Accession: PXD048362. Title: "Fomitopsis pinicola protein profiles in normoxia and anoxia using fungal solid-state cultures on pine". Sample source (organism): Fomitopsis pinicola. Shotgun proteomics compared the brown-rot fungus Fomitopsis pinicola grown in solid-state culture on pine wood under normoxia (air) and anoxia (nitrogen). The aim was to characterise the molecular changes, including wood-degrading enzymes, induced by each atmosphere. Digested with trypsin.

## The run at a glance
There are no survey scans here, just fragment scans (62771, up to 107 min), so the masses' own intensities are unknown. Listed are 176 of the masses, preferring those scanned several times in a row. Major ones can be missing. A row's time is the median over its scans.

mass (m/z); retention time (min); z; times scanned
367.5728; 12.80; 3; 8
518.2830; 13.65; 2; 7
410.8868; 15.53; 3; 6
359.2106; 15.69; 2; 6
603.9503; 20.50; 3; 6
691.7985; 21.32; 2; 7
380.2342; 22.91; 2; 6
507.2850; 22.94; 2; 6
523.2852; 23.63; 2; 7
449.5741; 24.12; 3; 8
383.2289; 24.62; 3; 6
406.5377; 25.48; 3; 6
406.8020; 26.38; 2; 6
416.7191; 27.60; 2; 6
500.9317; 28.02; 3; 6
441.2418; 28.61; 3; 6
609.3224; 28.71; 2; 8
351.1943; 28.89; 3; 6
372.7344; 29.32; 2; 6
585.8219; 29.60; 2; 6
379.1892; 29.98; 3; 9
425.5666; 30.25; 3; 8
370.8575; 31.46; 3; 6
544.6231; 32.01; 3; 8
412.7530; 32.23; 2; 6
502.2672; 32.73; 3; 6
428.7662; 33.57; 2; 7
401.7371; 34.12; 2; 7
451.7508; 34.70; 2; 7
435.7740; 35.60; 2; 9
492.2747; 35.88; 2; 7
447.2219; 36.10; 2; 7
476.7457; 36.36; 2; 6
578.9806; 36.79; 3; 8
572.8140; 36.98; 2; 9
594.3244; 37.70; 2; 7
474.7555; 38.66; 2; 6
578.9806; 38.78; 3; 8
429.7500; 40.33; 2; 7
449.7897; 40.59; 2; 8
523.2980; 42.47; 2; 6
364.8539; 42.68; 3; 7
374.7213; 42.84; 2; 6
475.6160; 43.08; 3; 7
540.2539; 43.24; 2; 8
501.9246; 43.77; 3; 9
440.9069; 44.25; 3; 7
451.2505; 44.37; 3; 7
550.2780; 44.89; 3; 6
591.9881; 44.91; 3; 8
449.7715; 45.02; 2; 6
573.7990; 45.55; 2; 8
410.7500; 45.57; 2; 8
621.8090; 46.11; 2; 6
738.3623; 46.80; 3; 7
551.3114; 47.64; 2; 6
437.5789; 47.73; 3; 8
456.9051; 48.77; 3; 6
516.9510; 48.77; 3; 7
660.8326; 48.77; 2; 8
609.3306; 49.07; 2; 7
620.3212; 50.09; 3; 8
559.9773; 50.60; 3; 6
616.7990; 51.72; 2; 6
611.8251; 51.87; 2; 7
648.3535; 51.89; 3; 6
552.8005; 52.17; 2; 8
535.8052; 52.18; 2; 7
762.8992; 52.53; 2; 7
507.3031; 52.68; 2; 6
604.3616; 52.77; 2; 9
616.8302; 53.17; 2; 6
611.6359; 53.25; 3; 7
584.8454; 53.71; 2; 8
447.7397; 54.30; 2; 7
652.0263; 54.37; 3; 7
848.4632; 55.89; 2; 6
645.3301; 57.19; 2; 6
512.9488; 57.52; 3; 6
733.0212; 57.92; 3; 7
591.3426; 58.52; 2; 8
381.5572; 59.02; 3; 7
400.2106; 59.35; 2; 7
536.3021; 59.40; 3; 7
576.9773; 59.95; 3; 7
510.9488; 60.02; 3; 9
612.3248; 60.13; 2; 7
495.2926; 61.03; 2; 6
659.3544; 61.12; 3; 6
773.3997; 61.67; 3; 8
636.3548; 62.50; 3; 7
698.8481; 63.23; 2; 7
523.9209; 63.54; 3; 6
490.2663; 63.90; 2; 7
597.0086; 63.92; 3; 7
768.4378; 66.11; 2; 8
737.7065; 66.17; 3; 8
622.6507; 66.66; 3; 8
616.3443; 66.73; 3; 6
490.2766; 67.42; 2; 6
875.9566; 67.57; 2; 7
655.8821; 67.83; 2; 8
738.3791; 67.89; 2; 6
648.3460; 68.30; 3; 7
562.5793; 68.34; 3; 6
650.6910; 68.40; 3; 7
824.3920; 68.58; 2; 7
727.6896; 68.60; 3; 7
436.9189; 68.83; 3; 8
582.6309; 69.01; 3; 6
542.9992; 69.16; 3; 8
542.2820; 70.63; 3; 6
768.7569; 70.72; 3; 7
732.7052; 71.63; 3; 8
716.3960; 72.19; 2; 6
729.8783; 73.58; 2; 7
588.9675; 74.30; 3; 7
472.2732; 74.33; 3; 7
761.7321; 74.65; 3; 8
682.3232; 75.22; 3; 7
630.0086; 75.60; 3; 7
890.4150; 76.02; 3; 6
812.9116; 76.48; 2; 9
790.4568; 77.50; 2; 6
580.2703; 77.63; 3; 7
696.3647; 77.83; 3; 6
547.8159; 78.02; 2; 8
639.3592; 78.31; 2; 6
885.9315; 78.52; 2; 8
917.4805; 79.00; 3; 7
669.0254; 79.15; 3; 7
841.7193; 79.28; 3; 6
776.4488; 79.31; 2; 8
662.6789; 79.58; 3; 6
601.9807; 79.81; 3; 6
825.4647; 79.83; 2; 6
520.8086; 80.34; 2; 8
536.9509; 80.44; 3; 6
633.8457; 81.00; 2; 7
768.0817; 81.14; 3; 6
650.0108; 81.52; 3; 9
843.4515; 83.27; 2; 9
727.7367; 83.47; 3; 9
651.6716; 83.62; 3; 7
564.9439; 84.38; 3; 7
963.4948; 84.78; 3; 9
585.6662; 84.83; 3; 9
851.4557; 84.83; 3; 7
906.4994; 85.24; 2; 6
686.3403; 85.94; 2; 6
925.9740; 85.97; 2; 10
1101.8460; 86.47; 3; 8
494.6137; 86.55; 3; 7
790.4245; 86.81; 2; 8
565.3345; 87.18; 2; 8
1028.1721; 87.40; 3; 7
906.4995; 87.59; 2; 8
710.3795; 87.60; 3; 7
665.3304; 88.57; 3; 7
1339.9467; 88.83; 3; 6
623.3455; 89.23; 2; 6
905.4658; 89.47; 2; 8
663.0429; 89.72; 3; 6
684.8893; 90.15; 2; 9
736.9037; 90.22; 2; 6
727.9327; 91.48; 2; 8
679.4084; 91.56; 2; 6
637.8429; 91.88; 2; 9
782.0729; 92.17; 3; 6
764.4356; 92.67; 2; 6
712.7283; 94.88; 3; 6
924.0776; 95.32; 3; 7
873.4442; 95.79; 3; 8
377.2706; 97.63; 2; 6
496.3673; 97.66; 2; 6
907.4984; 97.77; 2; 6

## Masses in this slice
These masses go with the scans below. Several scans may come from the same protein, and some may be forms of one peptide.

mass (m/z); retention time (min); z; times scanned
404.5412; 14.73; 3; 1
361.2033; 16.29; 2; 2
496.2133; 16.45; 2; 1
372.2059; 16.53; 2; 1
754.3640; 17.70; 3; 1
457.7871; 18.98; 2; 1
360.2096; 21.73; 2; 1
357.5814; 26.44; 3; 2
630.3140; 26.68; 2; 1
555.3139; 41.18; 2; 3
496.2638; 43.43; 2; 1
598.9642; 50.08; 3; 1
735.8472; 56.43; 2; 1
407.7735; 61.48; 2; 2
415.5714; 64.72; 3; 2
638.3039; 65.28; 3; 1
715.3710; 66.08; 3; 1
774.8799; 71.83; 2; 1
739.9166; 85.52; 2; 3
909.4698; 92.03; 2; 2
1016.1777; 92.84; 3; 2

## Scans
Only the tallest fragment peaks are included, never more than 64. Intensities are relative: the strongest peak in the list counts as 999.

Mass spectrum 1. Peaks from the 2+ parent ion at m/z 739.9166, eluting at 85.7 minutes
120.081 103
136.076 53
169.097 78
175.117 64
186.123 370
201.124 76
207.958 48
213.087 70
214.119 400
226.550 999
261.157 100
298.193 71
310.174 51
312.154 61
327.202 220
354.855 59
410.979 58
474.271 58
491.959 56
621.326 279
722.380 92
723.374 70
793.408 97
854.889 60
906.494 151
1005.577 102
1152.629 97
Proposed sequence: NVLFVIATPDVYK
How sure: 99%
Peak assignments:
m/z 310.174: y(2)
m/z 621.326: y(5)
m/z 722.380: y(6)
m/z 793.408: y(7)
m/z 906.494: y(8)
m/z 1152.629: y(10)
m/z 214.119: b(2)
m/z 327.202: b(3)
m/z 474.271: b(4)
m/z 186.123: a(2)
m/z 213.087: int PD
m/z 261.157: int LF
m/z 312.154: int PDV
m/z 120.081: imm. F
m/z 136.076: imm. Y

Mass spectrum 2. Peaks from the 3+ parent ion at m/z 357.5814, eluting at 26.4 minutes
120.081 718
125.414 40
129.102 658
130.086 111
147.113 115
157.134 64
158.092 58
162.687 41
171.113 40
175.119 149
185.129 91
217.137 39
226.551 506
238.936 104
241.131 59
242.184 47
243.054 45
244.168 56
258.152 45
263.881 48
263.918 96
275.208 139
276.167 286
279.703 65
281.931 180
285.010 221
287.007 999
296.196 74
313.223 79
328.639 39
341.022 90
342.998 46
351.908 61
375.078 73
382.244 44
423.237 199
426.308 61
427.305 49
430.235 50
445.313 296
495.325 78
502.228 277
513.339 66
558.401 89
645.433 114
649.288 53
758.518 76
Proposed sequence: KALLSLGLKK
How sure: 99%
Peak assignments:
m/z 147.113: y(1)
m/z 275.208: y(2)
m/z 445.313: y(4)
m/z 558.401: y(5)
m/z 279.703: y(5)++
m/z 645.433: y(6)
m/z 758.518: y(7)
m/z 313.223: b(3)
m/z 426.308: b(4)
m/z 513.339: b(5)
m/z 129.102: y(1)-H2O
m/z 130.086: y(1)-NH3
m/z 427.305: y(4)-H2O
m/z 296.196: b(3)-NH3
m/z 495.325: b(5)-H2O
m/z 351.908: precursor-NH3+++

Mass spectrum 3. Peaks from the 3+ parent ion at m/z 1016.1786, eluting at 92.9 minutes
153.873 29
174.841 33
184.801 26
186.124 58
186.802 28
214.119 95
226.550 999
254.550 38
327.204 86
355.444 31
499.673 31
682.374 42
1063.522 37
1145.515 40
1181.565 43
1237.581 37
Proposed sequence: NVLFVIATPDVYKSPNSDC[Carbamidomethyl]YIVFGEAK
How sure: 60%
Peak assignments:
m/z 1237.581: y(22)++
m/z 214.119: b(2)
m/z 327.204: b(3)
m/z 186.124: a(2)

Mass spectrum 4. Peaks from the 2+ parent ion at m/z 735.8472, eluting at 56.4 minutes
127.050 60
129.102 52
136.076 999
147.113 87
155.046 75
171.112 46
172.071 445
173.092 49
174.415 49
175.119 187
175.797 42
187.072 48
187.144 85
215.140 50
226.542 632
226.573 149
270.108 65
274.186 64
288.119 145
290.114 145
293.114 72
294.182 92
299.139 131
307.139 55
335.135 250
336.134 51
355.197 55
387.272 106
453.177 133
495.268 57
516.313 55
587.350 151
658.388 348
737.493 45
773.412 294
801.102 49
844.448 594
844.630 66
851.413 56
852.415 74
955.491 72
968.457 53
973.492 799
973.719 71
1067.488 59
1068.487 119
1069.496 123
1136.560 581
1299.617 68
Proposed sequence: GNYYEADAAELVR
How sure: 99%
Peak assignments:
m/z 175.119: y(1)
m/z 274.186: y(2)
m/z 387.272: y(3)
m/z 516.313: y(4)
m/z 587.350: y(5)
m/z 658.388: y(6)
m/z 773.412: y(7)
m/z 844.448: y(8)
m/z 973.492: y(9)
m/z 1136.560: y(10)
m/z 1299.617: y(11)
m/z 172.071: b(2)
m/z 335.135: b(3)
m/z 955.491: y(9)-H2O
m/z 155.046: b(2)-NH3
m/z 307.139: a(3)
m/z 187.072: int AD
m/z 293.114: int YE
m/z 136.076: imm. Y

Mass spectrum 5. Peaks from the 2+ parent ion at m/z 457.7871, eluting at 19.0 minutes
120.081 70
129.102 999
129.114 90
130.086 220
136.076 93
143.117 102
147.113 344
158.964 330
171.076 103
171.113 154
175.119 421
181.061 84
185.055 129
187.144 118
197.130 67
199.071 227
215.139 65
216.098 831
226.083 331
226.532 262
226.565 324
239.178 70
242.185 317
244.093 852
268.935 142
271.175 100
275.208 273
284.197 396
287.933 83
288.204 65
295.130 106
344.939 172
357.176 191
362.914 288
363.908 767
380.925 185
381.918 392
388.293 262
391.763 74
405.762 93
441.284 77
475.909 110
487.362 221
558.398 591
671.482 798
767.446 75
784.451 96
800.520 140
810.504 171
Proposed sequence: NEIAVLKK
How sure: 99%
Peak assignments:
m/z 147.113: y(1)
m/z 275.208: y(2)
m/z 388.293: y(3)
m/z 487.362: y(4)
m/z 558.398: y(5)
m/z 671.482: y(6)
m/z 800.520: y(7)
m/z 244.093: b(2)
m/z 357.176: b(3)
m/z 129.102: y(1)-H2O
m/z 130.086: y(1)-NH3
m/z 391.763: y(7)-H2O++
m/z 226.083: b(2)-H2O
m/z 216.098: a(2)
m/z 143.117: int AV-CO
m/z 171.113: int AV
m/z 242.185: int LK
m/z 284.197: int IAV

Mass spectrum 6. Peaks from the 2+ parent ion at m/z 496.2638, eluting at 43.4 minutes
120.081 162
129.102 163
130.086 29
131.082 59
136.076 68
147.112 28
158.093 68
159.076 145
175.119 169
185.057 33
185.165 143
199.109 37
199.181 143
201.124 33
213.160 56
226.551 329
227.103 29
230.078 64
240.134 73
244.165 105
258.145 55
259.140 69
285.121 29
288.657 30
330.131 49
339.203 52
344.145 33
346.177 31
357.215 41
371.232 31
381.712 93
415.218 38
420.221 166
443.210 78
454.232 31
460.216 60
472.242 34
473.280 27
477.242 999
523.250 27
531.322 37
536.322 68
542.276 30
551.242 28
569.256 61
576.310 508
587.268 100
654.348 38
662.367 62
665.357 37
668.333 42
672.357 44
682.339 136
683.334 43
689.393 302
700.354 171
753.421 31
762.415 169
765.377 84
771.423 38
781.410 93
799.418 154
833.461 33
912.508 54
Proposed sequence: SAAPEFTLR
How sure: 99%
Peak assignments:
m/z 175.119: y(1)
m/z 536.322: y(4)
m/z 665.357: y(5)
m/z 762.415: y(6)
m/z 381.712: y(6)++
m/z 833.461: y(7)
m/z 159.076: b(2)
m/z 158.093: y(1)-NH3
m/z 131.082: a(2)
m/z 120.081: imm. F
Apparently also in the isolation window: EKVDDIVLVGGSTR, charge 3, m/z 496.61; its peaks: b(2) 258.145, b(3) 357.215, y(4) 420.221, b(4) 472.242, y(5) 477.242, y(6) 576.310, b(5) 587.268, y(7) 689.393, b(6) 700.354, b(7) 799.418, b(8) 912.508

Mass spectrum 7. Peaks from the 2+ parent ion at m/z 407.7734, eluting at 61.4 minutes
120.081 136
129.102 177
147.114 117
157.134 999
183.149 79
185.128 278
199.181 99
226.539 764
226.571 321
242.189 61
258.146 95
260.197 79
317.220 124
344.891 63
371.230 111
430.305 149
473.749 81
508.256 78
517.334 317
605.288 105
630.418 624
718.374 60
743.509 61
Proposed sequence: ALLSLGLK
How sure: 99%
Peak assignments:
m/z 147.114: y(1)
m/z 260.197: y(2)
m/z 317.220: y(3)
m/z 430.305: y(4)
m/z 517.334: y(5)
m/z 630.418: y(6)
m/z 743.509: y(7)
m/z 185.128: b(2)
m/z 129.102: y(1)-H2O
m/z 242.189: y(2)-H2O
m/z 157.134: a(2)
m/z 258.146: int SLG
m/z 371.230: int LSLG

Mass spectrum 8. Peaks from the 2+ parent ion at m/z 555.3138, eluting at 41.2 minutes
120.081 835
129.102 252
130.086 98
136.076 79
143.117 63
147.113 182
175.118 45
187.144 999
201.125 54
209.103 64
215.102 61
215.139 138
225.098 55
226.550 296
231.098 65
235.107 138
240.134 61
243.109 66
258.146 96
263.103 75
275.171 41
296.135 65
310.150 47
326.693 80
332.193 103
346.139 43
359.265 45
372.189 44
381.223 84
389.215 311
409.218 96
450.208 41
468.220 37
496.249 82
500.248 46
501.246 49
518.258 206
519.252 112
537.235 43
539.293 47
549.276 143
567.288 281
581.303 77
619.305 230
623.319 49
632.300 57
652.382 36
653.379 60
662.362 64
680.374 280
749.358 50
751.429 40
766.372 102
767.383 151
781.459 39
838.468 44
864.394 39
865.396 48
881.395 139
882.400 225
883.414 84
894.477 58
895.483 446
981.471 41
Proposed sequence: TLGSGTYAIVK
How sure: 99%
Peak assignments:
m/z 147.113: y(1)
m/z 359.265: y(3)
m/z 751.429: y(7)
m/z 838.468: y(8)
m/z 895.483: y(9)
m/z 215.139: b(2)
m/z 129.102: y(1)-H2O
m/z 130.086: y(1)-NH3
m/z 187.144: a(2)
m/z 240.134: int LGS-H2O
m/z 258.146: int LGS
m/z 136.076: imm. Y
Apparently also in the isolation window: VTAHSAIVDFTEGGQK, charge 3, m/z 553.95; its peaks: b(2) 201.125, y(2) 275.171, y(3) 332.193, y(4) 389.215, b(4) 409.218, b(5) 496.249, y(5) 518.258, b(6) 567.288, y(6) 619.305, b(7) 680.374, y(7) 766.372, y(8) 881.395

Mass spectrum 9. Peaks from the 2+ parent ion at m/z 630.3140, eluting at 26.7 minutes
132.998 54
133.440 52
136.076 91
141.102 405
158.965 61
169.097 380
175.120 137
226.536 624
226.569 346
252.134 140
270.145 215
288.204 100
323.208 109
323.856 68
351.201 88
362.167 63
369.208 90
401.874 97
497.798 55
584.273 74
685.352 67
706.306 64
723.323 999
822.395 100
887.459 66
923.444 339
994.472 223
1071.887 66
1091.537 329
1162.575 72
Proposed sequence: PAPATVPC[Carbamidomethyl]QYR
How sure: 99%
Peak assignments:
m/z 175.120: y(1)
m/z 723.323: y(5)
m/z 362.167: y(5)++
m/z 822.395: y(6)
m/z 923.444: y(7)
m/z 994.472: y(8)
m/z 1091.537: y(9)
m/z 1162.575: y(10)
m/z 169.097: b(2)
m/z 706.306: y(5)-NH3
m/z 141.102: a(2)
m/z 252.134: int PAT-H2O
m/z 270.145: int PAT
m/z 136.076: imm. Y

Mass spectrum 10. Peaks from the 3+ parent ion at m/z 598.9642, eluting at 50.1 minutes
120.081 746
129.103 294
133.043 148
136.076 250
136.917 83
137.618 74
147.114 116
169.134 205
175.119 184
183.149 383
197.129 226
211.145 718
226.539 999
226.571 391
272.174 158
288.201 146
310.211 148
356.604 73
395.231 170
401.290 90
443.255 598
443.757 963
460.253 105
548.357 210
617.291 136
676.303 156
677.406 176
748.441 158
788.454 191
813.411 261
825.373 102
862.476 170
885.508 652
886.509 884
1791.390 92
Proposed sequence: FNREEQENAEFLLR
How sure: 99%
Peak assignments:
m/z 175.119: y(1)
m/z 288.201: y(2)
m/z 401.290: y(3)
m/z 548.357: y(4)
m/z 677.406: y(5)
m/z 748.441: y(6)
m/z 862.476: y(7)
m/z 676.303: b(5)
m/z 120.081: imm. F

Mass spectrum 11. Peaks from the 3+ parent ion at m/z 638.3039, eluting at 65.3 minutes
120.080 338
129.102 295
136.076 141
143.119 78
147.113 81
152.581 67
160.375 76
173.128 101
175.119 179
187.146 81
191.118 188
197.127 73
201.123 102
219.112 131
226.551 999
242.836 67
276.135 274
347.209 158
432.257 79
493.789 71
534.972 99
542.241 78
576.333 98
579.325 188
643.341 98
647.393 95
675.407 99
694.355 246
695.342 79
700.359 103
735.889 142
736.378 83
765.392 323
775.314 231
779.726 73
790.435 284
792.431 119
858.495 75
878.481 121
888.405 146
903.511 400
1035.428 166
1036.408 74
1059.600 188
Proposed sequence: TKDEDADIM[Oxidation]IADFGLSR
How sure: 99%
Peak assignments:
m/z 175.119: y(1)
m/z 432.257: y(4)
m/z 579.325: y(5)
m/z 694.355: y(6)
m/z 765.392: y(7)
m/z 878.481: y(8)
m/z 775.314: b(7)
m/z 888.405: b(8)
m/z 1035.428: b(9)
m/z 120.080: imm. F

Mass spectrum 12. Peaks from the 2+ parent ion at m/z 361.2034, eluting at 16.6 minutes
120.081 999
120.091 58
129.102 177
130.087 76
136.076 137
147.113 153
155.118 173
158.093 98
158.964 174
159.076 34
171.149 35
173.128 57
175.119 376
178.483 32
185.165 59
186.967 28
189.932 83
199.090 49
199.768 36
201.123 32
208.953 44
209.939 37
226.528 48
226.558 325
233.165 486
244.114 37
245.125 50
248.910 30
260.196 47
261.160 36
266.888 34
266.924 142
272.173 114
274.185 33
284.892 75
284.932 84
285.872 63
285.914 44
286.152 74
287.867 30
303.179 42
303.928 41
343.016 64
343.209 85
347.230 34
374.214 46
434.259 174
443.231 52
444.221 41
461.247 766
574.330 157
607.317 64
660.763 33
Proposed sequence: no peptide assigned

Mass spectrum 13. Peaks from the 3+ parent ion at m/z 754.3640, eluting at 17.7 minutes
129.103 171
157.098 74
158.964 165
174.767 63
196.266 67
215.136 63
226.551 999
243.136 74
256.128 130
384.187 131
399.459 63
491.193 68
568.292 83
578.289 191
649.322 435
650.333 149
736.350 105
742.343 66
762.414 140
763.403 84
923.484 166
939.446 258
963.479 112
Proposed sequence: SPAQPDRGEATTSSNIATSQSR
How sure: 90%
Peak assignments:
m/z 578.289: y(5)
m/z 649.322: y(6)
m/z 762.414: y(7)
m/z 963.479: y(9)
m/z 939.446: y(18)++
m/z 256.128: b(3)
m/z 384.187: b(4)
m/z 157.098: a(2)

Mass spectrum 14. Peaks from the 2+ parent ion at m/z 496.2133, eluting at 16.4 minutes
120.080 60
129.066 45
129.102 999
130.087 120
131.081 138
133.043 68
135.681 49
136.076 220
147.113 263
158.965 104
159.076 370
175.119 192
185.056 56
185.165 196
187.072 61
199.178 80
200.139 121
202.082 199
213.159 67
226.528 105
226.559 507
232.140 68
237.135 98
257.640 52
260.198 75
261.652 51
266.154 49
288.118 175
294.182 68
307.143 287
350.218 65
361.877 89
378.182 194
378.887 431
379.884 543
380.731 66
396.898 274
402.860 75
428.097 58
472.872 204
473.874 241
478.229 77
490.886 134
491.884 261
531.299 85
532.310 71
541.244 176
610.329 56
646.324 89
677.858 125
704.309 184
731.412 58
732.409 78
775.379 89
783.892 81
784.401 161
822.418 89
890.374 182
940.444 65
Proposed sequence: TGEYYAC[Carbamidomethyl]K
How sure: 99%
Peak assignments:
m/z 147.113: y(1)
m/z 307.143: y(2)
m/z 378.182: y(3)
m/z 541.244: y(4)
m/z 704.309: y(5)
m/z 890.374: y(7)
m/z 159.076: b(2)
m/z 288.118: b(3)
m/z 129.102: y(1)-H2O
m/z 130.087: y(1)-NH3
m/z 131.081: a(2)
m/z 133.043: imm. C(cam)
m/z 136.076: imm. Y

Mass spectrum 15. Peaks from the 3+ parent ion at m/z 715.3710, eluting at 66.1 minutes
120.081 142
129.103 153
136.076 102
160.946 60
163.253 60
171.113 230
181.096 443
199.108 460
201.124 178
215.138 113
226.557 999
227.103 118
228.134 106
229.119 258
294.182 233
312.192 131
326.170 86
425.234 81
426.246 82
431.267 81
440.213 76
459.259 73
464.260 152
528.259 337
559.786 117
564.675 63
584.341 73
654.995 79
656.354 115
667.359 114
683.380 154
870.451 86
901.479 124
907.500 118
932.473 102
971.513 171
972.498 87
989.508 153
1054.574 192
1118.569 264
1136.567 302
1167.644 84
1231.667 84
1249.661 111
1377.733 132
Proposed sequence: VENPEVVQLFGGNTDKLER
How sure: 90%
Peak assignments:
m/z 932.473: y(8)
m/z 989.508: y(9)
m/z 1136.567: y(10)
m/z 1249.661: y(11)
m/z 1377.733: y(12)
m/z 901.479: y(16)++
m/z 229.119: b(2)
m/z 440.213: b(4)
m/z 1118.569: y(10)-H2O
m/z 559.786: y(10)-H2O++
m/z 1231.667: y(11)-H2O
m/z 201.124: a(2)
m/z 326.170: int PEV
m/z 120.081: imm. F

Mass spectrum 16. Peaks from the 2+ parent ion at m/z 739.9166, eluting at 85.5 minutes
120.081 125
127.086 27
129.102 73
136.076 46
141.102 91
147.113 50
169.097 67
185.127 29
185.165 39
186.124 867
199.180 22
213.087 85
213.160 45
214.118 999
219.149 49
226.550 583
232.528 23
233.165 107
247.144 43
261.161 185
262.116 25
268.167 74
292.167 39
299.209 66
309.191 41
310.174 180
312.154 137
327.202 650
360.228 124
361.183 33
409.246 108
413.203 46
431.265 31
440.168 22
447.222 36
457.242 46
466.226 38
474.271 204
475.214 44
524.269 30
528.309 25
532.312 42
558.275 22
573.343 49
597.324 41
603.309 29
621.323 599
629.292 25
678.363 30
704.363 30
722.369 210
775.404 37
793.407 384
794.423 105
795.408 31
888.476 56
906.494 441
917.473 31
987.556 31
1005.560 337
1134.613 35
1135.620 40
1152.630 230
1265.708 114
The same precursor as scan 1 and at about the same time. Shared peaks include scan 1's b(3), b(4), y(2), y(5), y(6), y(7), y(8) and y(10).
Proposed sequence: NVLFVIATPDVYK
How sure: 99%
Peak assignments:
m/z 147.113: y(1)
m/z 310.174: y(2)
m/z 409.246: y(3)
m/z 524.269: y(4)
m/z 621.323: y(5)
m/z 722.369: y(6)
m/z 793.407: y(7)
m/z 906.494: y(8)
m/z 1005.560: y(9)
m/z 1152.630: y(10)
m/z 1265.708: y(11)
m/z 214.118: b(2)
m/z 327.202: b(3)
m/z 474.271: b(4)
m/z 573.343: b(5)
m/z 129.102: y(1)-H2O
m/z 292.167: y(2)-H2O
m/z 603.309: y(5)-H2O
m/z 704.363: y(6)-H2O
m/z 775.404: y(7)-H2O
m/z 888.476: y(8)-H2O
m/z 987.556: y(9)-H2O
m/z 1134.613: y(10)-H2O
m/z 309.191: b(3)-H2O
m/z 457.242: b(4)-NH3
m/z 186.124: a(2)
m/z 299.209: a(3)
m/z 185.127: int IA
m/z 185.165: int VL-CO
m/z 213.087: int PD
m/z 213.160: int VL
m/z 219.149: int FV-CO
m/z 233.165: int LF-CO
m/z 247.144: int FV
m/z 261.161: int LF
m/z 312.154: int PDV
m/z 360.228: int VLF
m/z 413.203: int TPDV
m/z 431.265: int FVIA
m/z 120.081: imm. F
m/z 136.076: imm. Y
m/z 1135.620: y(10)-H2O 13C

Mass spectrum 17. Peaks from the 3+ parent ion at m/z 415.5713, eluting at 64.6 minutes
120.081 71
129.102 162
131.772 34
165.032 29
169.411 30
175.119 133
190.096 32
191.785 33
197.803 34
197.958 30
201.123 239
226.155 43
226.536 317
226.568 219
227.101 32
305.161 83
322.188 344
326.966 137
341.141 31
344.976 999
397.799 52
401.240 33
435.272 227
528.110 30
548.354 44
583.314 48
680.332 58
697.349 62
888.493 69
Proposed sequence: DLKPENLLFR
How sure: 99%
Peak assignments:
m/z 175.119: y(1)
m/z 322.188: y(2)
m/z 435.272: y(3)
m/z 548.354: y(4)
m/z 888.493: y(7)
m/z 583.314: b(5)
m/z 697.349: b(6)
m/z 305.161: y(2)-NH3
m/z 680.332: b(6)-NH3
m/z 201.123: a(2)
m/z 120.081: imm. F

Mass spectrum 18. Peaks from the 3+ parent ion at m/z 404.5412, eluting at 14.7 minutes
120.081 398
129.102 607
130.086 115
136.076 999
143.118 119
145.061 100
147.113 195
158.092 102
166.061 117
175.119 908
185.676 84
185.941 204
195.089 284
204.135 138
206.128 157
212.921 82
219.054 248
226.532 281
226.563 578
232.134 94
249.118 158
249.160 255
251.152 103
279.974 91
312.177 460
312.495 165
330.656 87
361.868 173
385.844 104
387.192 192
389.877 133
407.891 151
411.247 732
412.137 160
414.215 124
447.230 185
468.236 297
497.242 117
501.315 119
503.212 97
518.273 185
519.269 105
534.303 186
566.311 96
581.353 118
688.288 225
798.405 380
Proposed sequence: YIHGC[Carbamidomethyl]GIVHR
How sure: 99%
Peak assignments:
m/z 175.119: y(1)
m/z 312.177: y(2)
m/z 411.247: y(3)
m/z 206.128: y(3)++
m/z 581.353: y(5)
m/z 798.405: y(7)
m/z 468.236: y(8)++
m/z 312.495: y(8)+++
m/z 414.215: b(3)
m/z 688.288: b(6)
m/z 158.092: y(1)-NH3
m/z 249.160: a(2)
m/z 195.089: int HG
m/z 251.152: int IH
m/z 412.137: int HGC[Carbamidomethyl]G
m/z 136.076: imm. Y

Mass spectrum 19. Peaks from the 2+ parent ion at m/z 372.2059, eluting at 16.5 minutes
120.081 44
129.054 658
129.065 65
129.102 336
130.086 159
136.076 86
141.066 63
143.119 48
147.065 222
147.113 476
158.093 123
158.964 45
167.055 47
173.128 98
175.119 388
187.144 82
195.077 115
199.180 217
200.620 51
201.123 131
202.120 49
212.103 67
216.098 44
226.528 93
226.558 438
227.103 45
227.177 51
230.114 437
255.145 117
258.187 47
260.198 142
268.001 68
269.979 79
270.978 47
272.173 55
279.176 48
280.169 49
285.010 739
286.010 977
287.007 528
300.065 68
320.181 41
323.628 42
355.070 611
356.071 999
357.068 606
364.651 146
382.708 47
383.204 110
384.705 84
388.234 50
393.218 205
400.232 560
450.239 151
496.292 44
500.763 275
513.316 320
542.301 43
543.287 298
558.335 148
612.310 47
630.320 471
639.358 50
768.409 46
Proposed sequence: LSGDVPR
How sure: 55%
Peak assignments:
m/z 175.119: y(1)
m/z 272.173: y(2)
m/z 543.287: y(5)
m/z 630.320: y(6)
m/z 201.123: b(2)
m/z 158.093: y(1)-NH3
m/z 255.145: y(2)-NH3
m/z 612.310: y(6)-H2O
m/z 173.128: a(2)

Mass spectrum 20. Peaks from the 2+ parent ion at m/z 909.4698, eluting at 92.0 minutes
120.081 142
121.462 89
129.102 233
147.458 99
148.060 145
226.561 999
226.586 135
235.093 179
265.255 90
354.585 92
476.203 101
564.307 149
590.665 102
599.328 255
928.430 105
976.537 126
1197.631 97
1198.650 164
Proposed sequence: VLKESGGDLINAIMAASE
How sure: 60%
Peak assignments:
m/z 148.060: y(1)
m/z 235.093: y(2)
m/z 1197.631: b(12)
m/z 599.328: b(12)++

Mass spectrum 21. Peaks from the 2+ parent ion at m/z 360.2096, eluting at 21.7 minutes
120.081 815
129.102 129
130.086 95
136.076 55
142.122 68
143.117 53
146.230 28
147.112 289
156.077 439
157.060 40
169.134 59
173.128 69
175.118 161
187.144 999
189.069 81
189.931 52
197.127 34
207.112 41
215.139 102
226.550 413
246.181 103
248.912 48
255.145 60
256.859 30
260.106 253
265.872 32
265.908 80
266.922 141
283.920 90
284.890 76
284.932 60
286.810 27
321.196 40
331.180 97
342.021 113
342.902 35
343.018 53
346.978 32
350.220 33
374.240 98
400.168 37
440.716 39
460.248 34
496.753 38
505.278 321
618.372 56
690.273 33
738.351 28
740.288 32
Proposed sequence: TIMGAVK
How sure: 98%
Peak assignments:
m/z 147.112: y(1)
m/z 246.181: y(2)
m/z 374.240: y(4)
m/z 505.278: y(5)
m/z 215.139: b(2)
m/z 129.102: y(1)-H2O
m/z 130.086: y(1)-NH3
m/z 197.127: b(2)-H2O
m/z 187.144: a(2)
m/z 260.106: int MGA

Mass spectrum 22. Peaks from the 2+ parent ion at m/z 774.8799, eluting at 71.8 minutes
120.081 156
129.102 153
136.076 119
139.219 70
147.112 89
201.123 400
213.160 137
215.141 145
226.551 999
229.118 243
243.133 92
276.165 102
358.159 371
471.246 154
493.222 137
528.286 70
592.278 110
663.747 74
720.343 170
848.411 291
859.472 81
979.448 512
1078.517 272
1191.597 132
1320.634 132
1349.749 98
Proposed sequence: DIELVMQQVGC[Carbamidomethyl]TR
How sure: 99%
Peak assignments:
m/z 276.165: y(2)
m/z 493.222: y(4)
m/z 592.278: y(5)
m/z 720.343: y(6)
m/z 848.411: y(7)
m/z 979.448: y(8)
m/z 1078.517: y(9)
m/z 1191.597: y(10)
m/z 1320.634: y(11)
m/z 229.118: b(2)
m/z 358.159: b(3)
m/z 471.246: b(4)
m/z 201.123: a(2)
m/z 213.160: int LV
m/z 215.141: int IE-CO
m/z 243.133: int IE

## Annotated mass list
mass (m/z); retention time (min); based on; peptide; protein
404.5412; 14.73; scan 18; YIHGC[Carbamidomethyl]GIVHR; Protein kinase domain-containing protein (S8EIX3)
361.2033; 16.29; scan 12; unknown; -
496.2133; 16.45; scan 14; TGEYYAC[Carbamidomethyl]K; Protein kinase domain-containing protein (S8EIX3)
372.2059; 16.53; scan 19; LSGDVPR (uncertain); 1,3-beta-glucan synthase (S8EG21), if the peptide is right
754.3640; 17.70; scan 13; SPAQPDRGEATTSSNIATSQSR; Protein kinase domain-containing protein (S8EIX3)
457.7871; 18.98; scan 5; NEIAVLKK; Protein kinase domain-containing protein (S8EIX3)
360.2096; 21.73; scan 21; TIMGAVK; Protein kinase domain-containing protein (S8EIX3)
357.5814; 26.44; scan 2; KALLSLGLKK; Nascent polypeptide-associated complex subunit alpha (A0A165P540)
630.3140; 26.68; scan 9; PAPATVPC[Carbamidomethyl]QYR; Protein kinase domain-containing protein (S8EIX3)
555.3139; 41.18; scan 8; TLGSGTYAIVK; Protein kinase domain-containing protein (S8EIX3)
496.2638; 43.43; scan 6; SAAPEFTLR; 1,3-beta-glucan synthase (S8EG21)
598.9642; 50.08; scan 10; FNREEQENAEFLLR; 1,3-beta-glucan synthase (S8EG21)
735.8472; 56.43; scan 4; GNYYEADAAELVR; Protein kinase domain-containing protein (S8EIX3)
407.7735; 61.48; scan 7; ALLSLGLK; Nascent polypeptide-associated complex subunit alpha (A0A165P540)
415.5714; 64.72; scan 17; DLKPENLLFR; Protein kinase domain-containing protein (S8EIX3)
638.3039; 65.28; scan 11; TKDEDADIM[Oxidation]IADFGLSR; Protein kinase domain-containing protein (S8EIX3)
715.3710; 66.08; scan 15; VENPEVVQLFGGNTDKLER; 1,3-beta-glucan synthase (S8EG21)
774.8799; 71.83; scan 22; DIELVMQQVGC[Carbamidomethyl]TR; Nascent polypeptide-associated complex subunit alpha (A0A165P540)
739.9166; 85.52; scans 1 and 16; NVLFVIATPDVYK; Nascent polypeptide-associated complex subunit alpha (A0A165P540)
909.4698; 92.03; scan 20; VLKESGGDLINAIMAASE (uncertain); Nascent polypeptide-associated complex subunit alpha (A0A165P540), if the peptide is right
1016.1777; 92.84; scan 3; NVLFVIATPDVYKSPNSDC[Carbamidomethyl]YIVFGEAK (uncertain); Nascent polypeptide-associated complex subunit alpha (A0A165P540), if the peptide is right

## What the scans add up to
- Scans 1, 2, 7, 16 and 22: 4 peptides of Nascent polypeptide-associated complex subunit alpha (DAEQUDRAFT_812638, A0A165P540, Daedalea quercina). These scans cover residues 56-65, 79-91 and 167-179 of its 202 residues. Scans 3 and 20 may belong here too.
- Scans 4, 5, 8, 9, 11, 13, 14, 17, 18 and 21: 10 peptides of Protein kinase domain-containing protein (FOMPIDRAFT_1022546, S8EIX3, Fomitopsis schrenkii). These scans cover residues 68-89, 102-112, 116-126, 133-140, 156-163 and 204-260 of its 481 residues.
- Scans 6, 10 and 15: 3 peptides of 1,3-beta-glucan synthase (FOMPIDRAFT_78799, S8EG21, Fomitopsis schrenkii). These scans cover residues 879-887, 919-937 and 959-972 of its 1777 residues. Scan 19 may belong here too.